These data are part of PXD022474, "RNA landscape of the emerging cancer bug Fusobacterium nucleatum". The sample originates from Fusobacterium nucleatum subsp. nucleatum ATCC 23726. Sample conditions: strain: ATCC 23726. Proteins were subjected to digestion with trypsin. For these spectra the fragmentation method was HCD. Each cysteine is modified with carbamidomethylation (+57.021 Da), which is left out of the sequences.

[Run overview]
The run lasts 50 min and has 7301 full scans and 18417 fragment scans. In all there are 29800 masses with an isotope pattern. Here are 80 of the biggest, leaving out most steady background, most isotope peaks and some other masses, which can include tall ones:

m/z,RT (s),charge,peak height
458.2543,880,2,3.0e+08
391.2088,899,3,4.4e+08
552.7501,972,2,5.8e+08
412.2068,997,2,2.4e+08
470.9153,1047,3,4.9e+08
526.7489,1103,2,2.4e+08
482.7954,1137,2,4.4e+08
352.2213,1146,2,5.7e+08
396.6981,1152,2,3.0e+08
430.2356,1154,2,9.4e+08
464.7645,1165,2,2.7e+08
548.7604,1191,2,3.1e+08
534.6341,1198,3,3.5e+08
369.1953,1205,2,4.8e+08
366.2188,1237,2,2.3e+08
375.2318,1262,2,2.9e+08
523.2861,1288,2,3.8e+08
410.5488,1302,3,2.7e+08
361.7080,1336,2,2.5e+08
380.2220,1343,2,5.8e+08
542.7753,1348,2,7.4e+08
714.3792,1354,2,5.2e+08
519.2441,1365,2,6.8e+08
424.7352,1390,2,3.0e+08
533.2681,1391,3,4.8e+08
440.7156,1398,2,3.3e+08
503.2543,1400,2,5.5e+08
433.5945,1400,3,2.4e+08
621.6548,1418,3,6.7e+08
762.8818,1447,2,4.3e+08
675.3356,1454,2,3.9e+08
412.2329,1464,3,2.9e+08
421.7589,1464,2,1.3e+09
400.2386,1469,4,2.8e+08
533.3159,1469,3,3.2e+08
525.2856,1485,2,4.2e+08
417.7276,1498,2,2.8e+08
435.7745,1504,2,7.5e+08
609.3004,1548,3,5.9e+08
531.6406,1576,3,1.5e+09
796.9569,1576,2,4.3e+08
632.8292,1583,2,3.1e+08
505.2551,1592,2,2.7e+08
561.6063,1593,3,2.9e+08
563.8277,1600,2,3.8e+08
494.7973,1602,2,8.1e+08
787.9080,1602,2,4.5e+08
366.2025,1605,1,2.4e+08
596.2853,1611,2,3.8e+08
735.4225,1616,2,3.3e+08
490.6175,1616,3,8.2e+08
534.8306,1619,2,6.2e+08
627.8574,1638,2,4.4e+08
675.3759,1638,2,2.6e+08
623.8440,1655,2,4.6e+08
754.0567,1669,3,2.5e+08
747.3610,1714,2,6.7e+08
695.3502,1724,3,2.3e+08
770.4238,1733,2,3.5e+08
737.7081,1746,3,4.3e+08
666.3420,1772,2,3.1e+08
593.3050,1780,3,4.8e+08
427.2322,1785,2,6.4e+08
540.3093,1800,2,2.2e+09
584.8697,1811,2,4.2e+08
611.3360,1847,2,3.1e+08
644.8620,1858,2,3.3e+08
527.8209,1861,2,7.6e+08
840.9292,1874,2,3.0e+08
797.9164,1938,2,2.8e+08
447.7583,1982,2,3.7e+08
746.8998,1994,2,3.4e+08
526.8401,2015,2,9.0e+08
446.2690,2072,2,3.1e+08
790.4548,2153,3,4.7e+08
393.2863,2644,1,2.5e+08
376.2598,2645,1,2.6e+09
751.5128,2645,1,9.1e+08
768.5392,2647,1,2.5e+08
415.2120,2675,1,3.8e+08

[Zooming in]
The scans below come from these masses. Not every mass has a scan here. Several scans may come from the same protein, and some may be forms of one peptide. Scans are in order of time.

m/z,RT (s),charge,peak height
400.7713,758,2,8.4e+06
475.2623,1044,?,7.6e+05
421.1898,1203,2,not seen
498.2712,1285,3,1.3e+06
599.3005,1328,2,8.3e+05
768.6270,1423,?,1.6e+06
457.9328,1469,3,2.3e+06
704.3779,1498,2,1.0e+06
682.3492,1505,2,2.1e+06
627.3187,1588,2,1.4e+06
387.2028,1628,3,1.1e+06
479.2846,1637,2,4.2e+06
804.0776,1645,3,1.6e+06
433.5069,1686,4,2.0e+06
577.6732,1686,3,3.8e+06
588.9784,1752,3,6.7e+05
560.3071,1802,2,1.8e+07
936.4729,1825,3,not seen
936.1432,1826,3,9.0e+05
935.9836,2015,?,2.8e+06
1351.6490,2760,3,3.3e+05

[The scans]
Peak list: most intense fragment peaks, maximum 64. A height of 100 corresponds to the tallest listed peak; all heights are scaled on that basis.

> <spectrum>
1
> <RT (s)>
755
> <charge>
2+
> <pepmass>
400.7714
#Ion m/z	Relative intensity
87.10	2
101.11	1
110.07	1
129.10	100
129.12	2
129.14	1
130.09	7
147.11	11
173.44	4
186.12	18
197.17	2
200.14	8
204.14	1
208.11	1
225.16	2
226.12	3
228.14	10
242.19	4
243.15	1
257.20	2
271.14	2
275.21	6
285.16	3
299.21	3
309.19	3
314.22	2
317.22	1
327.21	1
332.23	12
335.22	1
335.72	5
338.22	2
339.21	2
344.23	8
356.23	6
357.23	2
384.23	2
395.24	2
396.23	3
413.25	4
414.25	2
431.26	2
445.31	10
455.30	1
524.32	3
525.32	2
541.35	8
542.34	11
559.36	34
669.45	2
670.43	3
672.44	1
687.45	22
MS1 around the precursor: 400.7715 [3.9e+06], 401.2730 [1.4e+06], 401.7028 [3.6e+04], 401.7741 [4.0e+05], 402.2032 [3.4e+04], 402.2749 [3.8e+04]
Possible identities:
1) IKNLGKK 90%
Fragment matches:
101.11,immonium K
129.10,y1-18
130.09,y1-17
147.11,y1
186.12,int. GK
200.14,int. NL-28
225.16,b2-17
228.14,int. NL
242.19,b2
243.15,int. KN
257.20,y2-18
275.21,y2
285.16,int. NLG
299.21,int. LGK
314.22,y3-18
332.23,y3
335.72,y6-17^2+
338.22,b3-18
339.21,b3-17
344.23,y6^2+
356.23,b3
413.25,int. KNLG
445.31,y4
542.34,y5-17
559.36,y5
687.45,y6

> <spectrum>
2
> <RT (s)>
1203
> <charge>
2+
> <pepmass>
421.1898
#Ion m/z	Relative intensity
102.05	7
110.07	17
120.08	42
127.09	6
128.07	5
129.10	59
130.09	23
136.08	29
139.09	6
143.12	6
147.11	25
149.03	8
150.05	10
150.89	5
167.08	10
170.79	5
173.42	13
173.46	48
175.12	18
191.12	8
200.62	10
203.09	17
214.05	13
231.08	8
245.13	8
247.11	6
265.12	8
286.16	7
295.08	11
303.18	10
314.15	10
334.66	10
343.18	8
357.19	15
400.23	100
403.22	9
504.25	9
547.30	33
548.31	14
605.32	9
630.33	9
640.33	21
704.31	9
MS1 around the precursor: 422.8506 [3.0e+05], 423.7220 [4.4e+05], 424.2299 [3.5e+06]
Possible identities:
1) M[Oxidation]M[Oxidation]FPAGR 90%
From: Lipoprotein (HMPREF0397_1166, D5RD81)
Fragment matches:
120.08,immonium F
175.12,y1
200.62,y4^2+
231.08,b2-64
295.08,b2
303.18,y3
400.23,y4
547.30,y5
630.33,y6-64

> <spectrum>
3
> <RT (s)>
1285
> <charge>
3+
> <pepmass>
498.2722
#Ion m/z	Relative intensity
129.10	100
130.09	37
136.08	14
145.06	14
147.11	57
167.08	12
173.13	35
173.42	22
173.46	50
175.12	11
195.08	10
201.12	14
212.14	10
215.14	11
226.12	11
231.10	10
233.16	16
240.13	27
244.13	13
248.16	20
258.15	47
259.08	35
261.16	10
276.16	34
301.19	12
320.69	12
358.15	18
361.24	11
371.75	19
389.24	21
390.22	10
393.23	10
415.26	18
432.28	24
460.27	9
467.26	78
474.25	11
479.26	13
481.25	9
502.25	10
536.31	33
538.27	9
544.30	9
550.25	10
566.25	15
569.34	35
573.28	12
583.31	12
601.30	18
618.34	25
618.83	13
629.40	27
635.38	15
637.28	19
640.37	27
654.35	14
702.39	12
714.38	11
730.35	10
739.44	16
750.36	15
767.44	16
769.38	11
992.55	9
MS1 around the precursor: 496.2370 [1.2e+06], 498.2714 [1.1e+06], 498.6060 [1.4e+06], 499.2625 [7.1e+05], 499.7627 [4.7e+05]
Possible identities:
1) GSLDKNDKVFIEK 99%
From: Lipoprotein (HMPREF0397_1166, D5RD81)
Fragment matches:
129.10,y1-18
130.09,y1-17
145.06,b2
147.11,y1
240.13,b3-18
258.15,b3
276.16,y2
389.24,y3
479.26,b9^2+
536.31,y4
618.34,y10^2+
635.38,y5
730.35,b7
992.55,y8

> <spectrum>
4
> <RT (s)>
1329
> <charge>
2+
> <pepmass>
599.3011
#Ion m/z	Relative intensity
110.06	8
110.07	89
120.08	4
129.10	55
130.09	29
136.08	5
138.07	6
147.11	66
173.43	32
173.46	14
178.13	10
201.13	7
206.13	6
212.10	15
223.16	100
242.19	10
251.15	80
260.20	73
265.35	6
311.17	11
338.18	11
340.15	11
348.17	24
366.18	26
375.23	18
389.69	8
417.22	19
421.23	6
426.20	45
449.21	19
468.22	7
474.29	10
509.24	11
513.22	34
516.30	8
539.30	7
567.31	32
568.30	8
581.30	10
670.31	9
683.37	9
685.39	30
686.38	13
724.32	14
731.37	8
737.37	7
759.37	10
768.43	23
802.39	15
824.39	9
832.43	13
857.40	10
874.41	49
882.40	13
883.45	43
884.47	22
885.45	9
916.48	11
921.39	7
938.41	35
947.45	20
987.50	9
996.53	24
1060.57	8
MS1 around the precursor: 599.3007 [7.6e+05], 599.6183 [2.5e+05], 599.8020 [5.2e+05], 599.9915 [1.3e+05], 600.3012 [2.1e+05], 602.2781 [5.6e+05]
Possible identities:
1) HLDM[Oxidation]PNVDLK 99%
From: Polysaccharide deacetylase (HMPREF0397_0556, D5RBH1)
Fragment matches:
110.07,immonium H
129.10,y1-18
130.09,y1-17
147.11,y1
212.10,int. PN
223.16,a2
242.19,y2-18
251.15,b2
260.20,y2
311.17,int. PNV
338.18,a3
348.17,b3-18
366.18,b3
375.23,y3
426.20,int. PNVD
449.21,b4-64
474.29,y4
513.22,b4
567.31,prec-64^2+
685.39,y6
724.32,b6
768.43,y7-64
832.43,y7
874.41,b8-64
883.45,y8-64
921.39,b8-17
938.41,b8
947.45,y8
987.50,b9-64
996.53,y9-64

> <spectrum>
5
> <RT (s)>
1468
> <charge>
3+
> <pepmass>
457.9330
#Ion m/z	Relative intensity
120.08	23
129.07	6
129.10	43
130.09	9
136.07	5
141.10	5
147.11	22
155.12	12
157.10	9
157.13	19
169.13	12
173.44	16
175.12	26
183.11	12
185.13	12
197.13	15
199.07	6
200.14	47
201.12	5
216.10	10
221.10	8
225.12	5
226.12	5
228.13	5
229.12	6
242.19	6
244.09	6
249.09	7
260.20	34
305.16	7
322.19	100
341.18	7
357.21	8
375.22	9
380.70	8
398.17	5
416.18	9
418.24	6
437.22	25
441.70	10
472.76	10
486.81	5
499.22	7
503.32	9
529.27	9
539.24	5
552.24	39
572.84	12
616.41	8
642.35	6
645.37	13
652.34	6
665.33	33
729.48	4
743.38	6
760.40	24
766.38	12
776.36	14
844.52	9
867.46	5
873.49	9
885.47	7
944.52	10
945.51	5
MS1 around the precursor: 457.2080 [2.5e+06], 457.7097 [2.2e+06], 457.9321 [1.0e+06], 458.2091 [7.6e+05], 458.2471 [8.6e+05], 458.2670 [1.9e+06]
Possible identities:
1) NIGDKDIIKDLK 99%
From: Polysaccharide deacetylase (HMPREF0397_0556, D5RBH1)
Fragment matches:
129.10,y1-18
130.09,y1-17
147.11,y1
200.14,a2
228.13,b2
242.19,y2-18
260.20,y2
357.21,y3-18
375.22,y3
486.81,y8^2+
503.32,y4
572.84,y10^2+
616.41,y5
729.48,y6
844.52,y7

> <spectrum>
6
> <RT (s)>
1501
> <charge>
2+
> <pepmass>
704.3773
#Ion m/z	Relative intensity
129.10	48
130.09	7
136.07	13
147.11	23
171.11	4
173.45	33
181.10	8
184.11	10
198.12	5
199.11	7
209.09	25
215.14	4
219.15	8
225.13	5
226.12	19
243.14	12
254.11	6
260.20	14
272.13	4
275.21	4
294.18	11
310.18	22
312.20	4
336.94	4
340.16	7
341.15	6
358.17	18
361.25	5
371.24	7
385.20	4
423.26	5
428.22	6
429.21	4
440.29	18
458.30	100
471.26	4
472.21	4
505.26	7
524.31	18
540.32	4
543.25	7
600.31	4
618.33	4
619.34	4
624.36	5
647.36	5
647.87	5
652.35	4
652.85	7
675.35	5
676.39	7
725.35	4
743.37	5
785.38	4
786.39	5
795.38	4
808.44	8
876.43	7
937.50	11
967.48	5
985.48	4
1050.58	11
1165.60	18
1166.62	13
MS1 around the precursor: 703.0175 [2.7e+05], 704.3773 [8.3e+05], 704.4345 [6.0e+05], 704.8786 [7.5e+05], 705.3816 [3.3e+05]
Possible identities:
1) NKDLENAVTLYK 99%
From: Lipoprotein (HMPREF0397_1166, D5RD81)
Fragment matches:
129.10,y1-18
130.09,y1-17
136.07,immonium Y
147.11,y1
225.13,b2-18
226.12,b2-17
243.14,b2
310.18,y2
340.16,b3-18
341.15,b3-17
358.17,b3
423.26,y3
471.26,b4
472.21,int. DLEN
524.31,y4
600.31,b5
647.36,y11^2+
785.38,b7
937.50,y8
967.48,b9-18
985.48,b9
1050.58,y9
1165.60,y10

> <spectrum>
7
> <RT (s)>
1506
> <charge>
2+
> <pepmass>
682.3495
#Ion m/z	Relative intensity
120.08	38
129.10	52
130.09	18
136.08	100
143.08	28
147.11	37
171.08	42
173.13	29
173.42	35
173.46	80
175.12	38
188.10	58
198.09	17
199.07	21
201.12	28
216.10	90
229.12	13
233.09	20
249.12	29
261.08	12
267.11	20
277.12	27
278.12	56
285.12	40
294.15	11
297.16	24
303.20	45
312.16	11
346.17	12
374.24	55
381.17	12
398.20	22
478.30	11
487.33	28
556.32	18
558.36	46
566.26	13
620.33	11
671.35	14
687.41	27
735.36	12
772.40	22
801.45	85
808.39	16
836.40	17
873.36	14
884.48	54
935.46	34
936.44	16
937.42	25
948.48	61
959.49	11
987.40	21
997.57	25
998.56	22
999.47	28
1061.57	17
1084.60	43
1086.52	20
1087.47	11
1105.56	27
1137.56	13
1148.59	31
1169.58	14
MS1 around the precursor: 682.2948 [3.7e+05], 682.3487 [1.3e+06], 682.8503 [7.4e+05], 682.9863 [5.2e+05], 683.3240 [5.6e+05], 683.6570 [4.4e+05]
Possible identities:
1) NTSLM[Oxidation]NEALAGVK 99%
From: Lipoprotein (HMPREF0397_1166, D5RD81)
Fragment matches:
129.10,y1-18
130.09,y1-17
147.11,y1
188.10,a2
198.09,b2-18
199.07,b2-17
216.10,b2
285.12,b3-18
303.20,y3
374.24,y4
398.20,b4-18
487.33,y5
558.36,y6
687.41,y7
801.45,y8
884.48,y9-64
948.48,y9
997.57,y10-64
1061.57,y10
1084.60,y11-64
1148.59,y11

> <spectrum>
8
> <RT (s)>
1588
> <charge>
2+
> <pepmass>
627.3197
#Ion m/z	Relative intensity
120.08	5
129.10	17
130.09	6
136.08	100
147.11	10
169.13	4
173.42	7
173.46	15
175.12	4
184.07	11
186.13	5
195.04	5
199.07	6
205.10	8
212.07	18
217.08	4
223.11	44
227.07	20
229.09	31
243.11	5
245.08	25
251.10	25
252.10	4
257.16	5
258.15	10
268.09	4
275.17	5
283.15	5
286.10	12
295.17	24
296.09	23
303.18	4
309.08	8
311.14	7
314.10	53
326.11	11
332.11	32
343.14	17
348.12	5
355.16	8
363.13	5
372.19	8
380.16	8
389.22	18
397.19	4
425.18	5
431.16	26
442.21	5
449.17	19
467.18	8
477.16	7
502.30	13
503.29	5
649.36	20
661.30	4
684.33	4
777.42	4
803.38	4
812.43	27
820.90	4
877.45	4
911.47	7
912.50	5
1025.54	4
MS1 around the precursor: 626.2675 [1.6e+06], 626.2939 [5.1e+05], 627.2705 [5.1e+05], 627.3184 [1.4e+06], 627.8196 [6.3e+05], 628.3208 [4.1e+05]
Possible identities:
1) NNNVYFLNQK 99%
From: Polysaccharide deacetylase (HMPREF0397_0556, D5RBH1)
Fragment matches:
120.08,immonium F
129.10,y1-18
130.09,y1-17
136.08,immonium Y
147.11,y1
212.07,b2-17
229.09,b2
257.16,y2-18
258.15,y2-17
275.17,y2
326.11,b3-17
343.14,b3
372.19,y3-17
389.22,y3
425.18,b4-17
442.21,b4
502.30,y4
649.36,y5
812.43,y6
1025.54,y8

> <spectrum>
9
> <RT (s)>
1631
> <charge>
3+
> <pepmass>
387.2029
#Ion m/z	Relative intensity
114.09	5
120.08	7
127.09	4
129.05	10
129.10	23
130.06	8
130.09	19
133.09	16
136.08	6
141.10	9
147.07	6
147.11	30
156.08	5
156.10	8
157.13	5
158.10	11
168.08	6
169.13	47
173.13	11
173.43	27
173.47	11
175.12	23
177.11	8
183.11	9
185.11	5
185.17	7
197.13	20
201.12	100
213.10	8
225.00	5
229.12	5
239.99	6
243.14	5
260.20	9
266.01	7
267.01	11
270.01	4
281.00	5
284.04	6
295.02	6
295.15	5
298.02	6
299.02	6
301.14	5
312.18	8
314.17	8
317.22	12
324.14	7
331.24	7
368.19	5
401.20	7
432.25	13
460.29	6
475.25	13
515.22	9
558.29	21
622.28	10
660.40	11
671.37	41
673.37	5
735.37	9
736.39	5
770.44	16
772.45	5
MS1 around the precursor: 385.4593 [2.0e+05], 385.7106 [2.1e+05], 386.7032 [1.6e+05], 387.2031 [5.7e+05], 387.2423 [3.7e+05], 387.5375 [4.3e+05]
Possible identities:
1) DLPVLM[Oxidation]YHR 98%
From: Polysaccharide deacetylase (HMPREF0397_0556, D5RBH1)
Fragment matches:
136.08,immonium Y
158.10,y1-17
175.12,y1
201.12,a2
229.12,b2
295.15,y2-17
312.18,y2
368.19,y5^2+
475.25,y3
558.29,y4-64
622.28,y4
671.37,y5-64
735.37,y5
770.44,y6-64

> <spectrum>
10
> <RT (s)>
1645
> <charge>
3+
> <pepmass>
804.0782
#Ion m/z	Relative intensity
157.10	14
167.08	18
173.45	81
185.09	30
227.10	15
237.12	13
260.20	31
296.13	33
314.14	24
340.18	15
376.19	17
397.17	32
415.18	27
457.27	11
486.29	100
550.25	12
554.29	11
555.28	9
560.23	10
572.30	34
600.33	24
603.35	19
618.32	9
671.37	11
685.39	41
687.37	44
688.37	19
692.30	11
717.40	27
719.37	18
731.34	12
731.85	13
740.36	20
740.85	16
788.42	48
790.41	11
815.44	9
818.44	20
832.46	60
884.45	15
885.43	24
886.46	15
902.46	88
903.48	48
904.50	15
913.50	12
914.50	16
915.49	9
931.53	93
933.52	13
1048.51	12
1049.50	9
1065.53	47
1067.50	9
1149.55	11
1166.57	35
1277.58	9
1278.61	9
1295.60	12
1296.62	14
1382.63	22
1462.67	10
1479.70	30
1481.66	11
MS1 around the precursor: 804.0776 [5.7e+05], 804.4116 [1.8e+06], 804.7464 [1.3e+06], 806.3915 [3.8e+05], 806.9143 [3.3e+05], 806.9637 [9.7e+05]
Possible identities:
1) LTNKDIFVPSETYNTSNPELK 99%
From: Lipoprotein (HMPREF0397_1166, D5RD81)
Fragment matches:
157.10,int. PS-28
167.08,int. PS-18
185.09,int. PS
227.10,int. PE
260.20,y2
296.13,int. PSE-18
314.14,int. PSE
376.19,int. DIF
415.18,int. PSET
457.27,b4
486.29,y4
554.29,b5-18
555.28,b5-17
572.30,b5
600.33,y5
685.39,b6
687.37,y6
731.34,y13-18^2+
731.85,y13-17^2+
740.36,y13^2+
788.42,y7
815.44,b7-17
832.46,b7
884.45,y8-18
885.43,y8-17
902.46,y8
913.50,b8-18
914.50,b8-17
931.53,b8
1048.51,y9-17
1065.53,y9
1067.50,b19-17^2+
1149.55,y10-17
1166.57,y10
1277.58,y11-18
1295.60,y11
1382.63,y12
1462.67,y13-17
1479.70,y13

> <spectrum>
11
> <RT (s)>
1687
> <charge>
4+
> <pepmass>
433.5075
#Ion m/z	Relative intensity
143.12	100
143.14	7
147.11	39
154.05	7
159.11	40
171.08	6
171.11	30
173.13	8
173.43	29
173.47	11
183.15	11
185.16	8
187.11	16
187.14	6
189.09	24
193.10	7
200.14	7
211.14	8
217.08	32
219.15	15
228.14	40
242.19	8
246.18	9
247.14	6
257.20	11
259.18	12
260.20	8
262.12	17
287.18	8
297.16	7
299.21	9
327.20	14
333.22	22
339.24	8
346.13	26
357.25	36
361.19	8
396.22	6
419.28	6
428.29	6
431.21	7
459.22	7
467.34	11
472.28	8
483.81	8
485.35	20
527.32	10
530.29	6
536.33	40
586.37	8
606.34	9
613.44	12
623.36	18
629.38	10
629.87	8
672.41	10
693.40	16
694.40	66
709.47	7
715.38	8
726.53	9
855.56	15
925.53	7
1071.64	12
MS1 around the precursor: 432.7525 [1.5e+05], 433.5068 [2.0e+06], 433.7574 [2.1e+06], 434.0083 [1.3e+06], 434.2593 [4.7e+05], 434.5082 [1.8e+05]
Possible identities:
1) GGIVFSVSEELKKPIK 99%
From: Signal recognition particle receptor FtsY (ftsY, D5RCM6)
Fragment matches:
147.11,y1
200.14,a3
228.14,b3
260.20,y2
299.21,a4
327.20,b4
339.24,y3-18
346.13,int. SEE
357.25,y3
419.28,y7-18^2+
428.29,y7^2+
483.81,y8-18^2+
485.35,y4
527.32,y9-18^2+
536.33,y9^2+
613.44,y5
694.40,y12-17^2+
726.53,y6
855.56,y7
1071.64,y9

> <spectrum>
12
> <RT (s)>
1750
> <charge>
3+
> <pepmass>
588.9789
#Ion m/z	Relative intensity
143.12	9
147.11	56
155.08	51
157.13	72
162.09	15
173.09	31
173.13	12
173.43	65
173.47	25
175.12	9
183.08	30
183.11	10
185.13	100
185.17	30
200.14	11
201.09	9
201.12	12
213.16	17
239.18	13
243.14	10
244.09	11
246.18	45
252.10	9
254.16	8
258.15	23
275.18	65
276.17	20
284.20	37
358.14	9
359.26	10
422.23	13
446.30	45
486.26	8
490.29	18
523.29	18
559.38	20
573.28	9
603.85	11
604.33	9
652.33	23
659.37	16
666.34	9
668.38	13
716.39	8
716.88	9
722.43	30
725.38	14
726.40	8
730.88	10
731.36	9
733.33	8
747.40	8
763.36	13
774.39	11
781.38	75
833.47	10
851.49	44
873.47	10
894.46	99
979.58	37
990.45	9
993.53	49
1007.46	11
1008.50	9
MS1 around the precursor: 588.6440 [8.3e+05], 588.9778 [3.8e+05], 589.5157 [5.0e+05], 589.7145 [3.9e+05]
Possible identities:
1) EANNENIKEYLSIVK isolated at M+1 99%
From: Lipoprotein (HMPREF0397_1166, D5RD81)
Fragment matches:
147.11,y1
173.09,a2
183.08,b2-18
201.09,b2
246.18,y2
359.26,y3
446.30,y4
490.29,y8^2+
559.38,y5
603.85,y10^2+
659.37,y11-18^2+
668.38,y11^2+
716.39,y12-18^2+
716.88,y12-17^2+
722.43,y6
833.47,y7-18
851.49,y7
979.58,y8

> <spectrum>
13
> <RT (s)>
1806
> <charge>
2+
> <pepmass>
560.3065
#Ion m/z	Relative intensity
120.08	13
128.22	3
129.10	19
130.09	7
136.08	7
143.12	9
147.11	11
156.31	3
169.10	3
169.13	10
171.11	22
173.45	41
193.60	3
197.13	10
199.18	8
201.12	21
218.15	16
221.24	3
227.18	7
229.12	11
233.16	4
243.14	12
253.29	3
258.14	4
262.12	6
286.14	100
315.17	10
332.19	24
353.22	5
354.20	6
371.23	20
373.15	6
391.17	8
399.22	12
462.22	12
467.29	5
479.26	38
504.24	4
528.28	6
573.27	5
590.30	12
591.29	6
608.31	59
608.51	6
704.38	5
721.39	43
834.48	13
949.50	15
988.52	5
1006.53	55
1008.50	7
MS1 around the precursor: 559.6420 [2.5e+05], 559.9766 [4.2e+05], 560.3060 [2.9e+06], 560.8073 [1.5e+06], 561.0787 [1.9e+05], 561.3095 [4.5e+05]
Possible identities:
1) IGDLIEFNAK 99%
From: Signal recognition particle receptor FtsY (ftsY, D5RCM6)
Fragment matches:
120.08,immonium F
129.10,y1-18
130.09,y1-17
143.12,a2
147.11,y1
171.11,b2
199.18,int. LI-28
201.12,y2-17
218.15,y2
227.18,int. LI
229.12,int. DL
243.14,int. IE
258.14,a3
286.14,b3
315.17,y3-17
332.19,y3
371.23,a4
373.15,int. EFN-18
391.17,int. EFN
399.22,b4
479.26,y4
504.24,int. IEFN
590.30,y5-18
608.31,y5
721.39,y6
834.48,y7
949.50,y8
988.52,y9-18
1006.53,y9

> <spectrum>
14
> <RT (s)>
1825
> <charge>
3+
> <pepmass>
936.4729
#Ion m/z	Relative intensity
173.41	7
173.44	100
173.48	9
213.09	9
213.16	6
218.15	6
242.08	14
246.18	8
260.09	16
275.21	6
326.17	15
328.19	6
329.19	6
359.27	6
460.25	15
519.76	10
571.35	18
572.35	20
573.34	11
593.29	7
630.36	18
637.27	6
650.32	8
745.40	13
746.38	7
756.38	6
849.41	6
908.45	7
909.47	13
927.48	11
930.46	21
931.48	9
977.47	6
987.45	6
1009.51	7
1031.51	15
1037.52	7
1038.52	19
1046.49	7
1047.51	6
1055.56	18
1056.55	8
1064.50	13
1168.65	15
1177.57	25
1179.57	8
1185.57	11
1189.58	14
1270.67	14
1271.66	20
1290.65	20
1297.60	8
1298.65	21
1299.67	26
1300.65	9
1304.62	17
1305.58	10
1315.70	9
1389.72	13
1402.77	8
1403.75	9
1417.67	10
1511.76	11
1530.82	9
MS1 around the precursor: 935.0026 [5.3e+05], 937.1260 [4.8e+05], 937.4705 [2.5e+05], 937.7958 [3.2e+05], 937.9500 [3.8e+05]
Possible identities:
1) KIGEQEYESLLVIDGTTGQN[Deamidated]GLNQAK isolated at M+1 85%
From: Signal recognition particle receptor FtsY (ftsY, D5RCM6)
Fragment matches:
218.15,y2
328.19,int. VID
329.19,y3-17
460.25,y4
573.34,y5
630.36,y6
745.40,y7
930.46,y9
977.47,b8
1031.51,y10
1046.49,b9-18
1064.50,b9
1177.57,b10
1189.58,y12
1290.65,b11
1304.62,y13
1389.72,b12
1417.67,y14

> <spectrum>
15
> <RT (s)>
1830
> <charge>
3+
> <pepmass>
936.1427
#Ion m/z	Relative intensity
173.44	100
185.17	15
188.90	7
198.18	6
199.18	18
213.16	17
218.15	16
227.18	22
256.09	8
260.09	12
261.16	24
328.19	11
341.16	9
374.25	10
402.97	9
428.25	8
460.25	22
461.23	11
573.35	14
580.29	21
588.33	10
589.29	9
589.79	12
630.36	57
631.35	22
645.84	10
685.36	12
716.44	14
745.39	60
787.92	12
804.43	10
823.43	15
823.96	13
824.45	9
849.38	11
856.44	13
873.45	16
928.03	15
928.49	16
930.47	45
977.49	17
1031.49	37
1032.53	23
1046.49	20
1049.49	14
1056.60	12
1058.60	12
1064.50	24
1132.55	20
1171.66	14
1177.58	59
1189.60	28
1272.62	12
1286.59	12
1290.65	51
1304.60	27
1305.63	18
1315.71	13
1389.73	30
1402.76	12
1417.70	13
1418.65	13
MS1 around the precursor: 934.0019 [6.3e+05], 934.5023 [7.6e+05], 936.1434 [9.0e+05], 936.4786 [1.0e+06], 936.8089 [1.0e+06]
Possible identities:
1) KIGEQEYESLLVIDGTTGQN[Deamidated]GLNQAK 98%
From: Signal recognition particle receptor FtsY (ftsY, D5RCM6)
Fragment matches:
185.17,int. LV-28
199.18,int. LL-28
213.16,int. LV
218.15,y2
227.18,int. LL
328.19,int. VID
428.25,b4
460.25,y4
573.35,y5
580.29,b10-18^2+
589.29,b10^2+
589.79,b10^2+ iso1
630.36,y6
645.84,b11^2+
685.36,b6
745.39,y7
873.45,y8
930.47,y9
1031.49,y10
1046.49,b9-18
1064.50,b9
1132.55,y11
1177.58,b10
1189.60,y12
1286.59,y13-18
1290.65,b11
1304.60,y13
1389.73,b12
1417.70,y14

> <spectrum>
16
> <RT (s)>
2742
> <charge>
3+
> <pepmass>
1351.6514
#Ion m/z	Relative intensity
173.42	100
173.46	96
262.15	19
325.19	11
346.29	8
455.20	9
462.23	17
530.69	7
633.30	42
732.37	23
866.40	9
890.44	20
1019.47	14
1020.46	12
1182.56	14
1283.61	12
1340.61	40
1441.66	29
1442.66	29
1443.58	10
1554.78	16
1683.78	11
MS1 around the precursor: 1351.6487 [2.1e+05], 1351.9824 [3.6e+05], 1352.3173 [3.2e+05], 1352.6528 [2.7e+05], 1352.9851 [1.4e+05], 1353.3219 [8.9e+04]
Possible identities: unidentified

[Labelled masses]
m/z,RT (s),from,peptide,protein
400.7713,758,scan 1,IKNLGKK,-
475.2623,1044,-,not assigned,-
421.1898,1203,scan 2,M[Oxidation]M[Oxidation]FPAGR,Lipoprotein (D5RD81)
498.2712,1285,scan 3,GSLDKNDKVFIEK,Lipoprotein (D5RD81)
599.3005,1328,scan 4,HLDM[Oxidation]PNVDLK,Polysaccharide deacetylase (D5RBH1)
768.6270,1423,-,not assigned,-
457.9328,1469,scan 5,NIGDKDIIKDLK,Polysaccharide deacetylase (D5RBH1)
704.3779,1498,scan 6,NKDLENAVTLYK,Lipoprotein (D5RD81)
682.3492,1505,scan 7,NTSLM[Oxidation]NEALAGVK,Lipoprotein (D5RD81)
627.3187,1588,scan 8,NNNVYFLNQK,Polysaccharide deacetylase (D5RBH1)
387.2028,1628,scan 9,DLPVLM[Oxidation]YHR,Polysaccharide deacetylase (D5RBH1)
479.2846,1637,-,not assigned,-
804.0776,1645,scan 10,LTNKDIFVPSETYNTSNPELK,Lipoprotein (D5RD81)
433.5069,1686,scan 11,GGIVFSVSEELKKPIK,ftsY
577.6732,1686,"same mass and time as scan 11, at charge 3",GGIVFSVSEELKKPIK,ftsY
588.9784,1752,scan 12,EANNENIKEYLSIVK isolated at M+1,Lipoprotein (D5RD81)
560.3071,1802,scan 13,IGDLIEFNAK,ftsY
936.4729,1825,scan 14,KIGEQEYESLLVIDGTTGQN[Deamidated]GLNQAK isolated at M+1,ftsY
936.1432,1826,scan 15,KIGEQEYESLLVIDGTTGQN[Deamidated]GLNQAK,ftsY
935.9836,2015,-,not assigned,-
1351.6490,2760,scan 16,not assigned,-

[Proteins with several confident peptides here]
- Scans 2, 3, 6, 7, 10 and 12: 6 peptides of Lipoprotein (HMPREF0397_1166, D5RD81). These scans cover residues 61-75, 182-200, 218-230, 250-270 and 281-293 of its 417 residues.
- Scans 4, 5, 8 and 9: 4 peptides of Polysaccharide deacetylase (HMPREF0397_0556, D5RBH1). These scans cover residues 9-30, 97-105 and 239-248 of its 360 residues.
- Scans 11, 13, 14 and 15: 3 peptides of Signal recognition particle receptor FtsY (ftsY, D5RCM6). These scans cover residues 246-271, 293-308 and 316-325 of its 333 residues.